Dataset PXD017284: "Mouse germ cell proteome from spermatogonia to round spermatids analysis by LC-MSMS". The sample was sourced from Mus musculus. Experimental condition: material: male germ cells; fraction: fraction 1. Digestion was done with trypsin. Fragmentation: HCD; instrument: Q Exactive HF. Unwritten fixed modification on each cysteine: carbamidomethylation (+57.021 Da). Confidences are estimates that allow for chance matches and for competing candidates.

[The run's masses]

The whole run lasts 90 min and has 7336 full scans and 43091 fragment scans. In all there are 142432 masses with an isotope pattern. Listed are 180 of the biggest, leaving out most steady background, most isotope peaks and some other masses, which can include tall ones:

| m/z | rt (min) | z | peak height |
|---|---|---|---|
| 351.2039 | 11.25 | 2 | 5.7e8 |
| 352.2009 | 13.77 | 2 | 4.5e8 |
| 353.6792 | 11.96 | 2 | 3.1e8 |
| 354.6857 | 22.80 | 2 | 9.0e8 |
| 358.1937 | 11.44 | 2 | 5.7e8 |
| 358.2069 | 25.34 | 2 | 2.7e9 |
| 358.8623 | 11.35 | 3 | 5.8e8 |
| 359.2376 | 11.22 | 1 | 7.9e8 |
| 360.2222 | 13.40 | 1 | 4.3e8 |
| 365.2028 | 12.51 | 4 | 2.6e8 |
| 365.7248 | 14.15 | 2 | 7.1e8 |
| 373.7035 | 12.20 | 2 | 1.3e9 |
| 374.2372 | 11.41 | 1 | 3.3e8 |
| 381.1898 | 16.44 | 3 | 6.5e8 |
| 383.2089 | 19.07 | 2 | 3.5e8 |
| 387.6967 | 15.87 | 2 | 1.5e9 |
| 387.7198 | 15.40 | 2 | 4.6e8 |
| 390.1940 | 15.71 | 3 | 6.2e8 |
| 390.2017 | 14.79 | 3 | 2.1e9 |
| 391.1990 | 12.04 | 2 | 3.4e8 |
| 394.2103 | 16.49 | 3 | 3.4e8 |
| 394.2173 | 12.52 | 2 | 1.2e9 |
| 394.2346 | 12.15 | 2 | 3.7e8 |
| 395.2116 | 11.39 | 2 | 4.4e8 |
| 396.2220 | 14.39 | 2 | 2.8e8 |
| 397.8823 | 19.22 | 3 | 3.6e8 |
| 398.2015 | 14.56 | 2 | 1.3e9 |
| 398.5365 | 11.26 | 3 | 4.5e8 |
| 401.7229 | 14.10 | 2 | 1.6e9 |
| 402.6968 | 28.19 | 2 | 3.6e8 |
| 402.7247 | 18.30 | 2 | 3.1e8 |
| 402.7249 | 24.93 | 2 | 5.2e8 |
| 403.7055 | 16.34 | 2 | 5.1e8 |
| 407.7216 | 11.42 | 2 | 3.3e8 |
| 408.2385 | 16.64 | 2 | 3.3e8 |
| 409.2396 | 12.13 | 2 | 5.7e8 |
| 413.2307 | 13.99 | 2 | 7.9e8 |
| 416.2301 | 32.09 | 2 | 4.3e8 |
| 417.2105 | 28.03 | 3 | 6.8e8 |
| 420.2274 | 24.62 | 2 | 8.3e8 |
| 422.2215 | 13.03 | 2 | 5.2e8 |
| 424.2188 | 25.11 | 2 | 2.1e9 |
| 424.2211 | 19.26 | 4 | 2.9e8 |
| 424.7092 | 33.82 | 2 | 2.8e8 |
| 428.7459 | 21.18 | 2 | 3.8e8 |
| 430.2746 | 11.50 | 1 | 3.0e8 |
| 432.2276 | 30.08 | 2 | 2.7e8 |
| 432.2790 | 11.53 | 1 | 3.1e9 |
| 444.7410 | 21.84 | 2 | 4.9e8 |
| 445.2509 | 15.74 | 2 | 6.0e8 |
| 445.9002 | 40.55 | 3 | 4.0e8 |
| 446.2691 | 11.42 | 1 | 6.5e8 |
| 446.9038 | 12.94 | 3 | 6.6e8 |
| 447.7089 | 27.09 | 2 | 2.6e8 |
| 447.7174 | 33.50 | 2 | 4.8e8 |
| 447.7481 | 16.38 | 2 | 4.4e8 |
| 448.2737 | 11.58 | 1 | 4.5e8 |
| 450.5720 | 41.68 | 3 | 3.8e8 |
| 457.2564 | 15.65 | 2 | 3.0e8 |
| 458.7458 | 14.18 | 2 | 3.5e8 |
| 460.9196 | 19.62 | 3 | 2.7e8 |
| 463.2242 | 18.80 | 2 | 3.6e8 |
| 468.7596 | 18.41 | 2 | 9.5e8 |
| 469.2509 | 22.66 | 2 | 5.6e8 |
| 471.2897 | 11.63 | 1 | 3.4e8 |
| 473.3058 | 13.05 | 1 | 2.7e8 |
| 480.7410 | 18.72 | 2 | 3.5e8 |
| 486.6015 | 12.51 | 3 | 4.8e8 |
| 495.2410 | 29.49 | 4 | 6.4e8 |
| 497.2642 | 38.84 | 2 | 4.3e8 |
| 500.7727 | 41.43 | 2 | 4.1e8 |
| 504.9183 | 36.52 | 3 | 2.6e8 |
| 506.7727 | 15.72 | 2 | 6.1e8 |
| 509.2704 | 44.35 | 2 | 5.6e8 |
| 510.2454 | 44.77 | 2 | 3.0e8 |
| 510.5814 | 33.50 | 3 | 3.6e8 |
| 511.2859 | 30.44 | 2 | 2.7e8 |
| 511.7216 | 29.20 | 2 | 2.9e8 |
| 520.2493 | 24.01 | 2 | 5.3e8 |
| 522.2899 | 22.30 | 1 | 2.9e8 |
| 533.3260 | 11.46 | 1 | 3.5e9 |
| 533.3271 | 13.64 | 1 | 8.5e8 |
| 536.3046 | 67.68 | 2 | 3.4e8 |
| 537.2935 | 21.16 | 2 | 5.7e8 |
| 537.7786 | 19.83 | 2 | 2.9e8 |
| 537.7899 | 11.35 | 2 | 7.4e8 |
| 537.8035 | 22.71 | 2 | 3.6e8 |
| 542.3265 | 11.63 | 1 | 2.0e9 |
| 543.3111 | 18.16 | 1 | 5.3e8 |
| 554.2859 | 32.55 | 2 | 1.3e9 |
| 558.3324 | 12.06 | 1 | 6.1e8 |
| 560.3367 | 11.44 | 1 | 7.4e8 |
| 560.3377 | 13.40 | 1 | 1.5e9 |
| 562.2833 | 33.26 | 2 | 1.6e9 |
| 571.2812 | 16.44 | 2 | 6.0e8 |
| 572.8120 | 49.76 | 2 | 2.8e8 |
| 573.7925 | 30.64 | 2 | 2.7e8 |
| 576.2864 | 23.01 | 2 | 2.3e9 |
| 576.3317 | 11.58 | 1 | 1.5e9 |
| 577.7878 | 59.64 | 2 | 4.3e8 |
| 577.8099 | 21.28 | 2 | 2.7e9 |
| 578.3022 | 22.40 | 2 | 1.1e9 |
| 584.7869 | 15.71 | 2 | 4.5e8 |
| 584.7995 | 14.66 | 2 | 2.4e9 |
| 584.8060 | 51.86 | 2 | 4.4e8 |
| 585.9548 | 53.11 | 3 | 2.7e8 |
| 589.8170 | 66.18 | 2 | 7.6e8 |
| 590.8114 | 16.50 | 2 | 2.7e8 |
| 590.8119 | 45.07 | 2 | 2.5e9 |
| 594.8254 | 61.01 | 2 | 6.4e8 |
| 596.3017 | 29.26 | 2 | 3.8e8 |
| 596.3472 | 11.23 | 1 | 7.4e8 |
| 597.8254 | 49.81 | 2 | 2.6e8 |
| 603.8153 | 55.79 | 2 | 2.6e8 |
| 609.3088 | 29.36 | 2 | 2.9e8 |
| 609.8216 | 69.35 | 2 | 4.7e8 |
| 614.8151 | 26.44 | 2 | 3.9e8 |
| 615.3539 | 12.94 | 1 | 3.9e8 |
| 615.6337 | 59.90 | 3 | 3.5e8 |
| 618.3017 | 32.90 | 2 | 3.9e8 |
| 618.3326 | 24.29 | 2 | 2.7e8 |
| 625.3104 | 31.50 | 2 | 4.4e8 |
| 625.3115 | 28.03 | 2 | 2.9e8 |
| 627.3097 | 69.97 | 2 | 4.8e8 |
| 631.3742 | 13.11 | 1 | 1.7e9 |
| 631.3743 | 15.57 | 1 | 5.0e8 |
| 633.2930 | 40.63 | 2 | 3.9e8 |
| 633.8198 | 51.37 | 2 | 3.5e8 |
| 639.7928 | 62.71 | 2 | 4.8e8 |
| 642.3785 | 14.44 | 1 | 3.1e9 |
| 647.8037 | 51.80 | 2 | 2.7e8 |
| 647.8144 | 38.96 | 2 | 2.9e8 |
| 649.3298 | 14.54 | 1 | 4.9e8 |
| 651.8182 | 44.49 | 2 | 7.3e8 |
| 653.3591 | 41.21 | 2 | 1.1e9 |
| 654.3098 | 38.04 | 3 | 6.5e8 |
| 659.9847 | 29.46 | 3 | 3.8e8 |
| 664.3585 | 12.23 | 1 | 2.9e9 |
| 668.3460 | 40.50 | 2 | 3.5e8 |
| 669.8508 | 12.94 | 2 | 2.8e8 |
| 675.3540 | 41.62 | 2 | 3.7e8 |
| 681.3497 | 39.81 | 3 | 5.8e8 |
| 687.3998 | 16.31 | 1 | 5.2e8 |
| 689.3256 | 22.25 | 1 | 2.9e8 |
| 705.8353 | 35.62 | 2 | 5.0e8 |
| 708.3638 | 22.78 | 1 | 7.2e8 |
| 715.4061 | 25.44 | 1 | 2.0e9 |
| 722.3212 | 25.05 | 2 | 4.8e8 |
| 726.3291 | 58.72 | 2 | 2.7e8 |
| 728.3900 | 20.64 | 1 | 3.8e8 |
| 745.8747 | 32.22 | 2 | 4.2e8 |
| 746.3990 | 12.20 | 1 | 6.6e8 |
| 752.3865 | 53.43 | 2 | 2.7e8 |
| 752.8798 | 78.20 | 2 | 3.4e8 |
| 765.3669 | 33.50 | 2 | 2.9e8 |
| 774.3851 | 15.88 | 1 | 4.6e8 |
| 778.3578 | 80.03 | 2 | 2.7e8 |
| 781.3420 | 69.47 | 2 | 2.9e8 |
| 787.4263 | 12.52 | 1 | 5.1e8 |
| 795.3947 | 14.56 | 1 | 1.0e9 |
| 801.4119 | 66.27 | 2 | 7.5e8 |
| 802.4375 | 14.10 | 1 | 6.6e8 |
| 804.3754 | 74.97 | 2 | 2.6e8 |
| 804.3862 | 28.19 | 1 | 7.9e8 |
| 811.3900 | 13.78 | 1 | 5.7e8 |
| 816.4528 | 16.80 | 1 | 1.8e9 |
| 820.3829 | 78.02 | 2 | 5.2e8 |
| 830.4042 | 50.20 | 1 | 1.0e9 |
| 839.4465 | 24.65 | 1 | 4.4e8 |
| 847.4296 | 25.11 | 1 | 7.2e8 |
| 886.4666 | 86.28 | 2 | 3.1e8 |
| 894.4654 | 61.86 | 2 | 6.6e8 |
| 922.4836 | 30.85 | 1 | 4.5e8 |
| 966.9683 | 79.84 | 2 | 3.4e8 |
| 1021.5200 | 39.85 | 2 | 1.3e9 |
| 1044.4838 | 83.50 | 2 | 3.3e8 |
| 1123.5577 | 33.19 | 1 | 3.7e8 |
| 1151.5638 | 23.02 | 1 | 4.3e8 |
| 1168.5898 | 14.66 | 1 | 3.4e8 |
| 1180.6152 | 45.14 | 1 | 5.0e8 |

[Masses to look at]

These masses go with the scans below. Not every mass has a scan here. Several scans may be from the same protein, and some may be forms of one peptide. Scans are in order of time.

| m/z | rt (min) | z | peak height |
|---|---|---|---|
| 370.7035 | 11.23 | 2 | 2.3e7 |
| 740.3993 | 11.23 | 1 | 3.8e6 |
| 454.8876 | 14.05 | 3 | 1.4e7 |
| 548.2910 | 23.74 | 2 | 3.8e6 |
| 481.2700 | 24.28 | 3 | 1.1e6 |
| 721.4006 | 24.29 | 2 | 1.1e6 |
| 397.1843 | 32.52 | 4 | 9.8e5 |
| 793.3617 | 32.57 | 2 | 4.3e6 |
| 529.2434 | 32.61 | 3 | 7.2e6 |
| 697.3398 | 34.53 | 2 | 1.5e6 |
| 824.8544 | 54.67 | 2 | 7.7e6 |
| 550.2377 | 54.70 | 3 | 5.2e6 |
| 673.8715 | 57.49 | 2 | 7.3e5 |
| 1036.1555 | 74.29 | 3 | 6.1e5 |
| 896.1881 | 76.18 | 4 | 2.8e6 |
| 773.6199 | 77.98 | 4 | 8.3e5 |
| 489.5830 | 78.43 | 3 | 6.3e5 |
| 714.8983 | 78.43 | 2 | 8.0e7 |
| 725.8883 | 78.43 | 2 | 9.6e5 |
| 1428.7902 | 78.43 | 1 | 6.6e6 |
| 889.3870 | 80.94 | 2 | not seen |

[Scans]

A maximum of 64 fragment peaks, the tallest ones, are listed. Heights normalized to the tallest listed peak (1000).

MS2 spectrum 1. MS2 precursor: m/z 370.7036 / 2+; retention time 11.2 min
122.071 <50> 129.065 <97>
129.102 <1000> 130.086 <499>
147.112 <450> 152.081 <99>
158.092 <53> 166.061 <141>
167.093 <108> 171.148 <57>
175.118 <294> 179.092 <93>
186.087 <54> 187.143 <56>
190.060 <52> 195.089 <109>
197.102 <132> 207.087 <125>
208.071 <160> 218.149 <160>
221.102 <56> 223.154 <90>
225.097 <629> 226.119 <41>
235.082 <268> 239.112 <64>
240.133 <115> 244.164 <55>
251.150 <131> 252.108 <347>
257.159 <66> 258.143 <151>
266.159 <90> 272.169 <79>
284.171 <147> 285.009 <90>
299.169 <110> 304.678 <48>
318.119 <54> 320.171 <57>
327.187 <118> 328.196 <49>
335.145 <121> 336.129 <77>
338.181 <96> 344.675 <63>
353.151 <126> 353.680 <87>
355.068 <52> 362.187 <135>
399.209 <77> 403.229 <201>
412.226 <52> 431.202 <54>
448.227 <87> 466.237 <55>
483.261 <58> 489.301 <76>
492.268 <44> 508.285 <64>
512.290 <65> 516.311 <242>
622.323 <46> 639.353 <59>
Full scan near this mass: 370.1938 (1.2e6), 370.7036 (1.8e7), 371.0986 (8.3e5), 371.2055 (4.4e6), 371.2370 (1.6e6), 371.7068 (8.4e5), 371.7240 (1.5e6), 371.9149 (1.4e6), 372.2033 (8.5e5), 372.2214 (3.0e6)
Identified fragments: 147.11 y1 +K | 218.15 y2 +A | 403.23 y4 +GQ | 516.31 y5 +L | 327.19 y6(2+) +H | 225.10 b2 +SH | 338.18 b3 +L | 129.10 y1-H2O | 130.09 y1-NH3 | 328.20 y3-H2O | 207.09 b2-H2O | 320.17 b3-H2O | 197.10 a2 | 362.19 prec-NH3(2+) | 299.17 int LGQ
Proposed peptide: SHLGQAK (0.99)

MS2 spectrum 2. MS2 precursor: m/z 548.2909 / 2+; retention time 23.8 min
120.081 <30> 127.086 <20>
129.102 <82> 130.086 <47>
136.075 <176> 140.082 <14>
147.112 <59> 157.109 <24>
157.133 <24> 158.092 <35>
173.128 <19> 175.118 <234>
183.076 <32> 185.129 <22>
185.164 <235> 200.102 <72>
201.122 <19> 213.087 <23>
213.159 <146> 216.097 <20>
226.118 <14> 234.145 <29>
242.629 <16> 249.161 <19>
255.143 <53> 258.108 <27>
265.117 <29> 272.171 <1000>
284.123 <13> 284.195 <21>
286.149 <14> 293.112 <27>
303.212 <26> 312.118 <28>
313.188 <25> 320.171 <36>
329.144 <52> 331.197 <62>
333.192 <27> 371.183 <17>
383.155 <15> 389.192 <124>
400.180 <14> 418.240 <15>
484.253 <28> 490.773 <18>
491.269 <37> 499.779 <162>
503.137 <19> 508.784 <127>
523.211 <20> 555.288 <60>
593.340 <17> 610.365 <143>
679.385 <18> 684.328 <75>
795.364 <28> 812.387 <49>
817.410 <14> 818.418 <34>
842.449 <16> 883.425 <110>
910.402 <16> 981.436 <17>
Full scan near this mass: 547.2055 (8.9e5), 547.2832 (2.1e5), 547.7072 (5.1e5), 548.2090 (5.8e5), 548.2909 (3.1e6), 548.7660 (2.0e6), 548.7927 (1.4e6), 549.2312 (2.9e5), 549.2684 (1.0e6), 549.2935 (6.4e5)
Identified fragments: 175.12 y1 +R | 272.17 y2 +P | 484.25 y4 +PD | 555.29 y5 +A | 684.33 y6 +E | 812.39 y7 +Q | 883.43 y8 +A | 213.16 b2 +VL | 284.20 b3 +A | 157.11 y1-H2O | 158.09 y1-NH3 | 255.14 y2-NH3 | 795.36 y7-NH3 | 185.16 a2 | 157.13 int LA-CO | 185.13 int LA | 200.10 int AQ | 213.09 int PD | 258.11 int QE | 284.12 int APD | 313.19 int LAQ | 329.14 int AQE | 400.18 int AQEA
Proposed peptide: VLAQEAPDPR (0.99)

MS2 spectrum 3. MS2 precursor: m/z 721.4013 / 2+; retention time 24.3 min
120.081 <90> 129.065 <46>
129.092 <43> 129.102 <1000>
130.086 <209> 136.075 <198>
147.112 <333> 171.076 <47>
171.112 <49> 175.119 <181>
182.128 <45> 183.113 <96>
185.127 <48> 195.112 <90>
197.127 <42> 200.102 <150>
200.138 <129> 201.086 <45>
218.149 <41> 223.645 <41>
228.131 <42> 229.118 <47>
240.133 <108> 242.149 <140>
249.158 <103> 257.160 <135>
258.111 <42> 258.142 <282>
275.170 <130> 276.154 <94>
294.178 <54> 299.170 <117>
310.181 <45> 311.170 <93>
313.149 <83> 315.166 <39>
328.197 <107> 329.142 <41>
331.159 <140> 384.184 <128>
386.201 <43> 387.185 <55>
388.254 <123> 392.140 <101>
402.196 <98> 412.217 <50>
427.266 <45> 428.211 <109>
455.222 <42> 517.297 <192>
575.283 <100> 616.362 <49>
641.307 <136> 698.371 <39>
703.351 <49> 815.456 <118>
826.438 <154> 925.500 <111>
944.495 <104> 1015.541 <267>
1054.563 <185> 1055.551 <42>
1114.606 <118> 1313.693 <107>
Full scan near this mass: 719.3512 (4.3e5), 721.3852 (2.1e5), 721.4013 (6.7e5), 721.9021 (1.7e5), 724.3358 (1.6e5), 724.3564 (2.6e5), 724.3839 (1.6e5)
Identified fragments: 147.11 y1 +K | 275.17 y2 +Q | 388.25 y3 +L | 517.30 y4 +E | 616.36 y5 +V | 815.46 y7 +AQ | 944.50 y8 +E | 1015.54 y9 +A | 1114.61 y10 +V | 1313.69 y12 +AQ | 200.14 b2 +KA | 328.20 b3 +Q | 427.27 b4 +V | 698.37 b7 +AEA | 826.44 b8 +Q | 925.50 b9 +V | 1054.56 b10 +E | 129.10 y1-H2O | 130.09 y1-NH3 | 257.16 y2-H2O | 258.14 y2-NH3 | 182.13 b2-H2O | 183.11 b2-NH3 | 311.17 b3-NH3 | 171.11 int VA | 200.10 int AQ | 201.09 int AE | 228.13 int QV | 229.12 int VE | 242.15 int LQ | 299.17 int AQV | 329.14 int EAQ | 428.21 int QVAE
Proposed peptide: KAQVAEAQVELQK (0.99)

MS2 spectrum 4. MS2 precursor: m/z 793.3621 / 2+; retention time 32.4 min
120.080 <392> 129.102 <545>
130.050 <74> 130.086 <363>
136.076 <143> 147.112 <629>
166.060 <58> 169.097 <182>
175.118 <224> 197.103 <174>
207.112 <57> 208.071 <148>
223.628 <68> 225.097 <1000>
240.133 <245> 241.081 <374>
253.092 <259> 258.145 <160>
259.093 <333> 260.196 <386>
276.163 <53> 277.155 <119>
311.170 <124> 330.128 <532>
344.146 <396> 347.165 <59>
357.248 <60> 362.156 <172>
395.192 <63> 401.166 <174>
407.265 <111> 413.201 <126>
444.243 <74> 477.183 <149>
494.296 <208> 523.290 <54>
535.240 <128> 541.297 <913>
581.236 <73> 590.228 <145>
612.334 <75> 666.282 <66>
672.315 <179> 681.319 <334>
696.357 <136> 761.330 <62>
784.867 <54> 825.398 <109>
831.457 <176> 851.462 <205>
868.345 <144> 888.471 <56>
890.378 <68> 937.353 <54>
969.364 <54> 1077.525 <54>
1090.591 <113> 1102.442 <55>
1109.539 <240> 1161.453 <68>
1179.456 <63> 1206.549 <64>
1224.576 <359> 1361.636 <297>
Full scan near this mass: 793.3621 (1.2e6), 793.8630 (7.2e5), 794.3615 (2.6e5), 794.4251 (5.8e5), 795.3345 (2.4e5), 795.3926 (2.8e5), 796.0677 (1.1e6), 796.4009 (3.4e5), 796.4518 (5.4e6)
Identified fragments: 147.11 y1 +K | 260.20 y2 +L | 407.27 y3 +F | 494.30 y4 +S | 696.36 y6 +SD | 825.40 y7 +E | 413.20 y7(2+) | 1109.54 y10 +GNL | 1224.58 y11 +D | 1361.64 y12 +H | 681.32 y12(2+) | 225.10 b2 +SH | 362.16 b3 +H | 477.18 b4 +D | 761.33 b7 +GNL | 890.38 b8 +E | 1179.46 b11 +SDS | 590.23 b11(2+) | 129.10 y1-H2O | 130.09 y1-NH3 | 1206.55 y11-H2O | 672.32 y12-H2O(2+) | 344.15 b3-H2O | 1161.45 b11-H2O | 581.24 b11-H2O(2+) | 197.10 a2 | 253.09 int HD | 120.08 Imm-F
Proposed peptide: SHHDGNLESDSFLK (0.99)

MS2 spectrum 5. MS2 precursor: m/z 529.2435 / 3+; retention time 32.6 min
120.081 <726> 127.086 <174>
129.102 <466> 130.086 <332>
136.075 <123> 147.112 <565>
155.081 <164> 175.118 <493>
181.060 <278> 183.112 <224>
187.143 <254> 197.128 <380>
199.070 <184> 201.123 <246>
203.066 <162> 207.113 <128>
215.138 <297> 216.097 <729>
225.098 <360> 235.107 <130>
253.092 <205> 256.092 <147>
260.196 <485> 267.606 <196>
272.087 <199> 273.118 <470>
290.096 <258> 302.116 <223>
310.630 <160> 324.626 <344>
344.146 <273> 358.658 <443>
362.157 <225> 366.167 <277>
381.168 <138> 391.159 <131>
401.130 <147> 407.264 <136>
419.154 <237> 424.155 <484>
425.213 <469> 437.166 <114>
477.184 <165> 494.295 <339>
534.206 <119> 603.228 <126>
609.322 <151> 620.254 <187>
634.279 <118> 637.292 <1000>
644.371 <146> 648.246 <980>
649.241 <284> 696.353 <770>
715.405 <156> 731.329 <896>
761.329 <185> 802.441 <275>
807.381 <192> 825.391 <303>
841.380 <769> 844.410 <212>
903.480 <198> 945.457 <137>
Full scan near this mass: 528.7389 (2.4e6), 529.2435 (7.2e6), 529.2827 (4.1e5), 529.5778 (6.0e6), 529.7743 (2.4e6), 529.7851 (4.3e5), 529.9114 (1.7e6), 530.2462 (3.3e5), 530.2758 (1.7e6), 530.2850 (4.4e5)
The same neutral mass as scan 4, at another charge and at about the same time. The peaks in common include that scan's b4, b7, y1, y2, y3, y4, y6 and y7.
Identified fragments: 147.11 y1 +K | 260.20 y2 +L | 407.26 y3 +F | 494.30 y4 +S | 609.32 y5 +D | 696.35 y6 +S | 825.39 y7 +E | 225.10 b2 +SH | 362.16 b3 +H | 477.18 b4 +D | 534.21 b5 +G | 267.61 b5(2+) | 648.25 b6 +N | 324.63 b6(2+) | 761.33 b7 +L | 381.17 b7(2+) | 129.10 y1-H2O | 130.09 y1-NH3 | 807.38 y7-H2O | 344.15 b3-H2O | 620.25 a6 | 272.09 int SDS-H2O | 290.10 int SDS | 424.16 int HDGN | 437.17 int SDSF | 120.08 Imm-F
Proposed peptide: SHHDGNLESDSFLK (0.99)
Likely interfering peptide: ITLPNDETR, 2+, precursor 529.77. Ions: 175.12 y1 | 215.14 b2 | 634.28 y5 | 731.33 y6 | 844.41 y7 | 945.46 y8

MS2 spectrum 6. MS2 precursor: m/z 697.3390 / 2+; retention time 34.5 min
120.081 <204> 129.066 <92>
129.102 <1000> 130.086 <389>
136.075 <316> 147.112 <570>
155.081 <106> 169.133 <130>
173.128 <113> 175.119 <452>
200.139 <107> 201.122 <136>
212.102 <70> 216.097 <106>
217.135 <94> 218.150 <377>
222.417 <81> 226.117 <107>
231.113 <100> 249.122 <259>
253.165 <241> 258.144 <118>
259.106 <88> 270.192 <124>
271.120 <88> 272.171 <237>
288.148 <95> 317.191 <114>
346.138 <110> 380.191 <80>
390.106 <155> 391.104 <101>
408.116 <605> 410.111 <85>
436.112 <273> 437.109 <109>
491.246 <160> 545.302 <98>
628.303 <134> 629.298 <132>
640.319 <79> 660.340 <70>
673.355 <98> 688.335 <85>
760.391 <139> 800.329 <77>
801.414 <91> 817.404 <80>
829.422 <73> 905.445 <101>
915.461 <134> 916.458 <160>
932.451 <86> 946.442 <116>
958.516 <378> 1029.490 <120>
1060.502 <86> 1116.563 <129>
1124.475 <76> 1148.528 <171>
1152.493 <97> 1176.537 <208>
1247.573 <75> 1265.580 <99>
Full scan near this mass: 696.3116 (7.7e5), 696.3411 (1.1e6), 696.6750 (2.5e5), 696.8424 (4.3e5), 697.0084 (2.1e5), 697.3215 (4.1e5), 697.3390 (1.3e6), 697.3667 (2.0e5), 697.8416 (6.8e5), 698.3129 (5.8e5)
Identified fragments: 147.11 y1 +K | 218.15 y2 +A | 1124.48 y10 | 270.19 b2 +LR | 760.39 b6 | 817.40 b7 +G | 946.44 b8 +E | 1176.54 b10 +TE | 1247.57 b11 +A | 129.10 y1-H2O | 130.09 y1-NH3 | 200.14 y2-H2O | 201.12 y2-NH3 | 253.17 b2-NH3 | 1029.49 b9-H2O | 688.34 prec-H2O(2+) | 120.08 Imm-F
Proposed peptide: LRPFMDGETEAK (0.99)

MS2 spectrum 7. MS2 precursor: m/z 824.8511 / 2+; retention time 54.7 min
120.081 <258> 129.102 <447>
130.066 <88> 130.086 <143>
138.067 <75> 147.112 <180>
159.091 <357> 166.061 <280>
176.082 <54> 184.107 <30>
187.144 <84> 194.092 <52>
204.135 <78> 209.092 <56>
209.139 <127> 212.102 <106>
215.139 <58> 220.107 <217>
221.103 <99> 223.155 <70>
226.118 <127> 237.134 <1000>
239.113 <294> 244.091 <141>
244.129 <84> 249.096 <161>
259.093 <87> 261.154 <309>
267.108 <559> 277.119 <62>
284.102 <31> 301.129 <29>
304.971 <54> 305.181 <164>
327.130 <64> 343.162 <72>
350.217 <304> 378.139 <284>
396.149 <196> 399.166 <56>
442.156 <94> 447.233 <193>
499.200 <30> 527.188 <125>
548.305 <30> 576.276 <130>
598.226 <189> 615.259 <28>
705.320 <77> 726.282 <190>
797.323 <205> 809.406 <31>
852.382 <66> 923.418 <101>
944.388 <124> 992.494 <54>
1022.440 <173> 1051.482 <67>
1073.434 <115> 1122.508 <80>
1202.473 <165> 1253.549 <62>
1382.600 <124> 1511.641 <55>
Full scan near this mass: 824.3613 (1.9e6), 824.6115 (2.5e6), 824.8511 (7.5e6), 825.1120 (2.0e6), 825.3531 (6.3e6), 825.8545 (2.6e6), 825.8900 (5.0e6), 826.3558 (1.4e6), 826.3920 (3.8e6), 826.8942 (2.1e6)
Identified fragments: 147.11 y1 +K | 261.15 y2 +N | 447.23 y3 +W | 576.28 y4 +E | 705.32 y5 +E | 852.38 y6 +F | 923.42 y7 +A | 1051.48 y8 +Q | 1122.51 y9 +A | 1253.55 y10 +M | 1382.60 y11 +E | 1511.64 y12 +E | 267.11 b2 +HE | 396.15 b3 +E | 527.19 b4 +M | 598.23 b5 +A | 726.28 b6 +Q | 797.32 b7 +A | 399.17 b7(2+) | 944.39 b8 +F | 1073.43 b9 +E | 1202.47 b10 +E | 129.10 y1-H2O | 130.09 y1-NH3 | 244.13 y2-NH3 | 249.10 b2-H2O | 378.14 b3-H2O | 239.11 a2 | 259.09 int EE | 277.12 int FE | 301.13 int WN | 120.08 Imm-F | 159.09 Imm-W
Proposed peptide: HEEMAQAFEEWNK (0.99)

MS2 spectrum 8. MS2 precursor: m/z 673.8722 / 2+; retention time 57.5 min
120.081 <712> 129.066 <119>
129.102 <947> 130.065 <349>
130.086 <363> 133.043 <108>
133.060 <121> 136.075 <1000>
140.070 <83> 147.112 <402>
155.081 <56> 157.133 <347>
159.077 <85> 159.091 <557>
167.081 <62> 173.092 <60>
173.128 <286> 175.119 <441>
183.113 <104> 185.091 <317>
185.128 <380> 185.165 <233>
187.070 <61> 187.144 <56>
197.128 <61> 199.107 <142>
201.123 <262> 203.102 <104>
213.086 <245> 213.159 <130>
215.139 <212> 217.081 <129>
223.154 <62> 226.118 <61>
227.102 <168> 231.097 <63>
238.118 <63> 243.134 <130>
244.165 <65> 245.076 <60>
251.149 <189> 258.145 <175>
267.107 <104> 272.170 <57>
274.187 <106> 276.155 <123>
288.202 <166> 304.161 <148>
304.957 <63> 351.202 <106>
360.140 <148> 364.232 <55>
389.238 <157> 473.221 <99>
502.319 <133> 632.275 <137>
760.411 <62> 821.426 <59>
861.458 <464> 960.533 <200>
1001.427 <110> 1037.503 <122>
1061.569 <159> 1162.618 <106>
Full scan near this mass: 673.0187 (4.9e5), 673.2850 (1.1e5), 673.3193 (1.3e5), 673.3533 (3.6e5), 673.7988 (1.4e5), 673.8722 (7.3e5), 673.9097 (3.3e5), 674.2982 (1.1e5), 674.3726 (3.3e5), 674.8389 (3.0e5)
Identified fragments: 147.11 y1 +K | 276.16 y2 +E | 389.24 y3 +L | 502.32 y4 +I | 760.41 y6 +EE | 861.46 y7 +T | 960.53 y8 +V | 1061.57 y9 +T | 1162.62 y10 +T | 185.13 b2 +LA | 129.10 y1-H2O | 130.09 y1-NH3 | 258.15 y2-H2O | 157.13 a2 | 360.14 int TEE | 473.22 int TEEI
Proposed peptide: LATTVTEEILEK (0.99)

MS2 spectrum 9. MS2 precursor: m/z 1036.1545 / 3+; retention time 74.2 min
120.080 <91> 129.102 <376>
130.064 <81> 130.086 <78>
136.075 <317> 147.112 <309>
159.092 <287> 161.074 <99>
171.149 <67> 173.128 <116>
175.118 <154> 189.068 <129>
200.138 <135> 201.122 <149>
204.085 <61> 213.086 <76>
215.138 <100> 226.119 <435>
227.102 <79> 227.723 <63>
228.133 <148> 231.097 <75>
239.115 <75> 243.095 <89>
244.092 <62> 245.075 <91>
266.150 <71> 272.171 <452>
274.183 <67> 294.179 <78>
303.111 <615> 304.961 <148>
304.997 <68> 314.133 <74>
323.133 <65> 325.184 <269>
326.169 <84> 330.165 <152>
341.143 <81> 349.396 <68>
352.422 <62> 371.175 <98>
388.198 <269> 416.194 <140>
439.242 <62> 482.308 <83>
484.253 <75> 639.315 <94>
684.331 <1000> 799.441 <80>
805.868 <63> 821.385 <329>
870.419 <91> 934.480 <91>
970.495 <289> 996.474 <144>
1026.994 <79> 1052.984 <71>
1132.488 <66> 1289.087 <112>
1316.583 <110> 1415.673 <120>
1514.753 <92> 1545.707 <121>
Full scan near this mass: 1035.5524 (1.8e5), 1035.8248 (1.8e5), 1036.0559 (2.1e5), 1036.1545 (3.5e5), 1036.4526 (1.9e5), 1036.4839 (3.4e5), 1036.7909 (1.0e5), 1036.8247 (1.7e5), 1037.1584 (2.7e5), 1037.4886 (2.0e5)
Identified fragments: 175.12 y1 +R | 272.17 y2 +P | 684.33 y6 | 821.39 y7 +H | 996.47 y18(2+) | 1289.09 y24(2+) | 189.07 b2 +GM | 303.11 b3 +N | 416.19 b4 +L | 161.07 a2 | 388.20 a4 | 228.13 int LGG | 326.17 int PEV
Proposed peptide: GMNLLGGDENLGPEVGM[+15.9949]QETLLHPGEEPR with an M+1 precursor (0.90)

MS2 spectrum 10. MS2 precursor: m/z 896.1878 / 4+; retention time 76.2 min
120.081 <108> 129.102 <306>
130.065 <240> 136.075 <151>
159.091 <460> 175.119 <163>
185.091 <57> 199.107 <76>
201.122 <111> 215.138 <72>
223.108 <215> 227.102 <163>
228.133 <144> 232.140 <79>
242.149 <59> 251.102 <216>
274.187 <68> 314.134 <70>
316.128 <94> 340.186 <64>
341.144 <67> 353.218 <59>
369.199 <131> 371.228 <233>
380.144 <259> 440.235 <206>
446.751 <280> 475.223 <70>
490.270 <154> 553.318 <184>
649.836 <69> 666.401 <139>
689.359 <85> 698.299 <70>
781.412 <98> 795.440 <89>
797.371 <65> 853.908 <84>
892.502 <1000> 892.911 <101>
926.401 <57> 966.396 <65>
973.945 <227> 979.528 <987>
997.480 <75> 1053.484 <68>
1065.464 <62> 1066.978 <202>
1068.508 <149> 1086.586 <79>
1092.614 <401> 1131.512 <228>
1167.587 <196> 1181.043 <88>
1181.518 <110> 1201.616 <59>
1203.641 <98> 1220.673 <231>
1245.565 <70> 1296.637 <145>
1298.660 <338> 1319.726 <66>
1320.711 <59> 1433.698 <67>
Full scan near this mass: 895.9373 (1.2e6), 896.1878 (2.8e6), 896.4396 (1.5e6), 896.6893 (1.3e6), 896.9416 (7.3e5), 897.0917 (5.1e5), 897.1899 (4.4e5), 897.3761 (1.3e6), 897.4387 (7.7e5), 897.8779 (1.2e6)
Identified fragments: 175.12 y1 +R | 232.14 y2 +G | 369.20 y3 +H | 440.24 y4 +A | 553.32 y5 +L | 666.40 y6 +L | 795.44 y7 +E | 892.50 y8 +P | 446.75 y8(2+) | 979.53 y9 +S | 490.27 y9(2+) | 1092.61 y10 +I | 1220.67 y11 +Q | 1319.73 y12 +V | 371.23 b3 +KLE | 781.41 b7 | 997.48 b9 +SE | 1068.51 b10 +A | 1167.59 b11 +V | 1296.64 b12 +E | 973.95 b17(2+) | 1066.98 b18(2+) +W | 1131.51 b19(2+) +E | 1181.04 b20(2+) +V | 1203.64 y11-NH3 | 353.22 b3-H2O | 185.09 int PS | 199.11 int EP-CO | 201.12 int IS | 227.10 int EP | 228.13 int VQ | 242.15 int QI | 314.13 int EPS | 316.13 int WE | 340.19 int LEP | 136.08 Imm-Y | 159.09 Imm-W
Proposed peptide: KLEPSPESEAVEKDEDYWEVQISPELLAHGR with an M+1 precursor (0.99)

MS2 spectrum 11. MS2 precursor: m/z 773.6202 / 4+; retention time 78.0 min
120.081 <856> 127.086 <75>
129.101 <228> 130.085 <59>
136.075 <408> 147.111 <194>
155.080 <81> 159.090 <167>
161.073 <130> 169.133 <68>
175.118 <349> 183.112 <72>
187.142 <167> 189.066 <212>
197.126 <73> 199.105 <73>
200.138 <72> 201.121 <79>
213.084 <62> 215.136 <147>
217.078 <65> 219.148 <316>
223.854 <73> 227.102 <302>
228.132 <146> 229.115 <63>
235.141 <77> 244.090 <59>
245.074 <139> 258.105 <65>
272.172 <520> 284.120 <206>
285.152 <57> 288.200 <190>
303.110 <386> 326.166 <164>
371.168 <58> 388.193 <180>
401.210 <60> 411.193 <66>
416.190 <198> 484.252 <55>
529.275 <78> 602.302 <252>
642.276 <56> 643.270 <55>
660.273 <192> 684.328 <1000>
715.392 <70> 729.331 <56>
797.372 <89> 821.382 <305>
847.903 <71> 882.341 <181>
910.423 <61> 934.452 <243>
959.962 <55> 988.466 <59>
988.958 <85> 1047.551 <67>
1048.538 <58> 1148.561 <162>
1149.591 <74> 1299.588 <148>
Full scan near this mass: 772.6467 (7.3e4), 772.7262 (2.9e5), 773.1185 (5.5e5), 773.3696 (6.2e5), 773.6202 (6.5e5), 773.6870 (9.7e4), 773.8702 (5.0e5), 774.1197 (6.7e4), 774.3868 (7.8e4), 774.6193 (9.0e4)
Identified fragments: 175.12 y1 +R | 272.17 y2 +P | 401.21 y3 +E | 684.33 y6 +PGE | 821.38 y7 +H | 411.19 y7(2+) | 934.45 y8 +L | 1047.55 y9 +L | 797.37 y14(2+) | 959.96 y17(2+) +PEV | 988.47 y18(2+) +G | 189.07 b2 +GM | 303.11 b3 +N | 416.19 b4 +L | 529.28 b5 +L | 161.07 a2 | 228.13 int LGG | 284.12 int GPE | 285.15 int NLG | 326.17 int PEV
Proposed peptide: GMNLLGGDENLGPEVGMQETLLHPGEEPR with an M+2 precursor (0.90)

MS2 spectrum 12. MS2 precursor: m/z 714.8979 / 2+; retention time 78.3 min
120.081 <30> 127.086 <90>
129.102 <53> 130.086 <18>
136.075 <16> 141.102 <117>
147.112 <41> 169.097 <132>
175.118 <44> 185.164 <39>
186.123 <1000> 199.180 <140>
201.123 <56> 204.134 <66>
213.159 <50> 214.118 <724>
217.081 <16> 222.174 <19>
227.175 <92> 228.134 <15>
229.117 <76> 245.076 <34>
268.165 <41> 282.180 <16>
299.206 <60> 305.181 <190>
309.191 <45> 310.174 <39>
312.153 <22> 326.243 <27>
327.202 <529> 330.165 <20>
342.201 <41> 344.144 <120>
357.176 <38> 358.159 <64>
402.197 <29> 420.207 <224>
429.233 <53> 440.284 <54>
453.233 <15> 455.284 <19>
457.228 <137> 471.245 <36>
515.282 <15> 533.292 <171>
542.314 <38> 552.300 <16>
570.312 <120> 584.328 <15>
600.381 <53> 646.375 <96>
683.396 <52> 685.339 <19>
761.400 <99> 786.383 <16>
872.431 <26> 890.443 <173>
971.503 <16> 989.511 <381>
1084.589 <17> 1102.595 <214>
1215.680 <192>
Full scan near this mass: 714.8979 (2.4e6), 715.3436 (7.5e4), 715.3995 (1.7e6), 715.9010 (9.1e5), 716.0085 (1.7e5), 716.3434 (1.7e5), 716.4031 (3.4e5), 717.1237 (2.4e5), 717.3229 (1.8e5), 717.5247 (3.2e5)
Identified fragments: 147.11 y1 +K | 204.13 y2 +G | 305.18 y3 +T | 420.21 y4 +D | 533.29 y5 +I | 646.38 y6 +I | 761.40 y7 +D | 890.44 y8 +E | 989.51 y9 +V | 1102.60 y10 +I | 1215.68 y11 +L | 214.12 b2 +NV | 327.20 b3 +L | 440.28 b4 +I | 129.10 y1-H2O | 130.09 y1-NH3 | 402.20 y4-H2O | 515.28 y5-H2O | 872.43 y8-H2O | 971.50 y9-H2O | 1084.59 y10-H2O | 309.19 b3-H2O | 310.17 b3-NH3 | 186.12 a2 | 299.21 a3 | 185.16 int VL-CO | 199.18 int LI-CO | 201.12 int VE-CO | 213.16 int VL | 217.08 int DT | 227.18 int LI | 229.12 int VE | 245.08 int ED | 312.15 int IDT-H2O | 326.24 int VLI | 330.17 int IDT | 342.20 int IVE | 344.14 int VED | 358.16 int EDI | 455.28 int LIVE | 457.23 int IVED | 471.25 int EDII
Proposed peptide: NVLIVEDIIDTGK (0.99)

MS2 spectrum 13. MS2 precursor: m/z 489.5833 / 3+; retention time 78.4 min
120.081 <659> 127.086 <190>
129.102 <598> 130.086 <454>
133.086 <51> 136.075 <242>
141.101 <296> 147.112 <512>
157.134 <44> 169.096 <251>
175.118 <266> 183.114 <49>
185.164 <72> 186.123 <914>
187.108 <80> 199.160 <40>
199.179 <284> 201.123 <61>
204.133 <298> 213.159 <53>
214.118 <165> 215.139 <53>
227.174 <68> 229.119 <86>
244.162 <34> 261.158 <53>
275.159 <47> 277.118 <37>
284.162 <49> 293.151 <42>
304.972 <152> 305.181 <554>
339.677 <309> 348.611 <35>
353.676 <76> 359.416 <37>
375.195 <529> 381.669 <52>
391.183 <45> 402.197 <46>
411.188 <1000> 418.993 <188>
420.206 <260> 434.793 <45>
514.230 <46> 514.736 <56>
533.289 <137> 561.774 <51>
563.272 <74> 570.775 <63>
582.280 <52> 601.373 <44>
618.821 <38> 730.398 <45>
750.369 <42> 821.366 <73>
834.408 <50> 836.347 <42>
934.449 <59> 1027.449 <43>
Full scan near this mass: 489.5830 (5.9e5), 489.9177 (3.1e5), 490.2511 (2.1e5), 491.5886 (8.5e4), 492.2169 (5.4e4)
Relative to scan 12, the neutral mass is about 37.95 Da heavier. The peaks in common include scan 12's b2, y1, y2, y3, y4 and y5. Shifted by that mass: scan 12's y9 to 1027.45.
Identified fragments: 147.11 y1 +K | 204.13 y2 +G | 305.18 y3 +T | 420.21 y4 +D | 533.29 y5 +I | 1027.45 y9 | 514.23 y9(2+) | 570.78 y10(2+) +I | 214.12 b2 +NV | 821.37 b7 | 934.45 b8 +I | 129.10 y1-H2O | 130.09 y1-NH3 | 187.11 y2-NH3 | 402.20 y4-H2O | 561.77 y10-H2O(2+) | 186.12 a2 | 514.74 y9(2+) isotope
Proposed peptide: NVLIVEDIIDTGK and a calcium ion in place of two protons (+37.947 Da), position not fixed by the fragments (0.90)

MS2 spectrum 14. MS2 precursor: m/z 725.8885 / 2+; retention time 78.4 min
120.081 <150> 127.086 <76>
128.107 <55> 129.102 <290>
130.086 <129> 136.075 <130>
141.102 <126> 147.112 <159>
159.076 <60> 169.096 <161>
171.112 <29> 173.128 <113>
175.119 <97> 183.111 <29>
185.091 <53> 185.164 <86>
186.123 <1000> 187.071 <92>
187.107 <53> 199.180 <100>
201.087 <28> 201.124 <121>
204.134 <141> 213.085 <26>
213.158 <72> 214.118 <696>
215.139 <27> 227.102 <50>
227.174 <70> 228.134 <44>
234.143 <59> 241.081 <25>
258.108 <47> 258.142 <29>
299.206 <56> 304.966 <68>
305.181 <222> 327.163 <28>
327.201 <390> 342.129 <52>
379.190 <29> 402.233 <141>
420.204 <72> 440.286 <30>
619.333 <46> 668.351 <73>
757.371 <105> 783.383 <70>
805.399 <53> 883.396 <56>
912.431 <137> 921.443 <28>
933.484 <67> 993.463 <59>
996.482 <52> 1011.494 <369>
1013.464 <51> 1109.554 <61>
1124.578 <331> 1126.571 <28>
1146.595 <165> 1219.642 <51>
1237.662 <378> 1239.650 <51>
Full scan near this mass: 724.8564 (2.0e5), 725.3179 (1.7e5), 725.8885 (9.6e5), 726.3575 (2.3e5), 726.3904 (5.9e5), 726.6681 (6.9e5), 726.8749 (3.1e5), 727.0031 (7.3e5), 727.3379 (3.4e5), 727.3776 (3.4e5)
Against scan 12, the neutral mass is about 21.98 Da heavier. Shared peaks include scan 12's b2, b3, b4, y1, y2 and y3. Shifted by that mass: that scan's y6 to 668.35, y7 to 783.38, y8 to 912.43, y9 to 1011.49, y10 to 1124.58.
Identified fragments: 147.11 y1 +K | 204.13 y2 +G | 305.18 y3 +T | 668.35 y6 +IID[+21.9819] | 783.38 y7 +D | 912.43 y8 +E | 1011.49 y9 +V | 1124.58 y10 +I | 1237.66 y11 +L | 619.33 y11(2+) | 214.12 b2 +NV | 327.20 b3 +L | 440.29 b4 +I | 1146.60 b10 | 129.10 y1-H2O | 130.09 y1-NH3 | 187.11 y2-NH3 | 1219.64 y11-H2O | 186.12 a2 | 299.21 a3 | 159.08 int TG | 185.16 int VL-CO | 199.18 int LI-CO | 213.16 int VL | 227.17 int LI
Proposed peptide: NVLIVEDIIDTGK + a sodium ion in place of a proton (+21.982 Da) (site open) (0.90)

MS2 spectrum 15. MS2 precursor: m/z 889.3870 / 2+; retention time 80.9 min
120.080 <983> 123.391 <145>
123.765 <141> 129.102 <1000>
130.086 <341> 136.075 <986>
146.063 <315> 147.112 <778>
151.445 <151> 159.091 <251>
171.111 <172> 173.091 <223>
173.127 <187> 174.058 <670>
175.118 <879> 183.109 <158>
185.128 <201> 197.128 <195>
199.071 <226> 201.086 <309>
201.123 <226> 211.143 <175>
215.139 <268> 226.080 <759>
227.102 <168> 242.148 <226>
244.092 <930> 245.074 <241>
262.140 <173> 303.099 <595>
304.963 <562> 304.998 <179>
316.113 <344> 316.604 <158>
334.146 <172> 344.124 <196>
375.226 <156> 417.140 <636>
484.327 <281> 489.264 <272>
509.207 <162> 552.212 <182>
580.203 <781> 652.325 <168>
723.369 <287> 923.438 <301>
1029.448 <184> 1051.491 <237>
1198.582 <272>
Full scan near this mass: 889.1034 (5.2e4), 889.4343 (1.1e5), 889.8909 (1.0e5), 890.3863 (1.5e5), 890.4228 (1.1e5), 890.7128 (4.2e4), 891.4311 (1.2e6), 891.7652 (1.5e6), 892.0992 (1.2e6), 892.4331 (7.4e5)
Identified fragments: 147.11 y1 +K | 262.14 y2 +D | 375.23 y3 +L | 489.26 y4 +N | 652.33 y5 +Y | 723.37 y6 +A | 923.44 y8 +AE | 1051.49 y9 +Q | 1198.58 y10 +F | 174.06 b1 +[+42.0106]-M | 303.10 b2 +E | 417.14 b3 +N | 580.20 b4 +Y | 129.10 y1-H2O | 130.09 y1-NH3 | 146.06 a1 | 552.21 a4 | 173.09 int AE-CO | 201.09 int AE | 226.08 int EN-H2O | 244.09 int EN | 120.08 Imm-F | 136.08 Imm-Y
Proposed peptide: [+42.0106]-MENYFQAEAYNLDK (0.99)

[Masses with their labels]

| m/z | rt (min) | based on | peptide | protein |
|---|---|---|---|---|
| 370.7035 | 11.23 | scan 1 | SHLGQAK | Trip12 |
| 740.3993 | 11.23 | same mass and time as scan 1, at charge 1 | SHLGQAK | Trip12 |
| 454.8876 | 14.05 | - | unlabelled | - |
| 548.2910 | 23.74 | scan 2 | VLAQEAPDPR | Kif22 |
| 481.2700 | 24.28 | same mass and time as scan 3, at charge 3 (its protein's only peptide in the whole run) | KAQVAEAQVELQK | Top1mt (rests on one peptide) |
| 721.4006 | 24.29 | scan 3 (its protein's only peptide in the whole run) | KAQVAEAQVELQK | Top1mt (rests on one peptide) |
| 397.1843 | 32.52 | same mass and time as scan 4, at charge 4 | SHHDGNLESDSFLK | Son |
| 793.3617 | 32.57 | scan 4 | SHHDGNLESDSFLK | Son |
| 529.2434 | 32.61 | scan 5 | SHHDGNLESDSFLK | Son |
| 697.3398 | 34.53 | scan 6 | LRPFMDGETEAK | Kif22 |
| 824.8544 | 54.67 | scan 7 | HEEMAQAFEEWNK | Pgd |
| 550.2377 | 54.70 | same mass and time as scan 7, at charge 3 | HEEMAQAFEEWNK | Pgd |
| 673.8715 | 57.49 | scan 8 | LATTVTEEILEK | Hnrnpr |
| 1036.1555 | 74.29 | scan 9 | GMNLLGGDENLGPEVGM[+15.9949]QETLLHPGEEPR with an M+1 precursor | Son |
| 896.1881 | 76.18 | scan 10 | KLEPSPESEAVEKDEDYWEVQISPELLAHGR with an M+1 precursor | Kif22 |
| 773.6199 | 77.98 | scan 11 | GMNLLGGDENLGPEVGMQETLLHPGEEPR with an M+2 precursor | Son |
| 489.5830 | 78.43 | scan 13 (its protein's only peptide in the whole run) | NVLIVEDIIDTGK with a calcium ion in place of two protons (+37.947 Da); the site is not settled | Hprt1 (rests on one peptide) |
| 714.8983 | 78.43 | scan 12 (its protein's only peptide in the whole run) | NVLIVEDIIDTGK | Hprt1 (rests on one peptide) |
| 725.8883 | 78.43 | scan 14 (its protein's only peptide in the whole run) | NVLIVEDIIDTGK, carrying a sodium ion in place of a proton (+21.982 Da) at an undetermined site | Hprt1 (rests on one peptide) |
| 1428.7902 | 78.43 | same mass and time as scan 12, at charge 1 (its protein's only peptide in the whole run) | NVLIVEDIIDTGK | Hprt1 (rests on one peptide) |
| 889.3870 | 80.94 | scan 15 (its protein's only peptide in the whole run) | [+42.0106]-MENYFQAEAYNLDK | Zfyve9 (rests on one peptide) |

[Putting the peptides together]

- Scans 2, 6 and 10: 3 peptides of Kinesin-like protein KIF22 (Kif22, Q3V300). These scans cover residues 45-56, 491-500 and 554-584 of its 660 residues.
- Scans 4, 5, 9 and 11: 2 peptides of Protein SON (Son, Q9QX47). These scans cover residues 142-155 and 1515-1543 of its 2444 residues.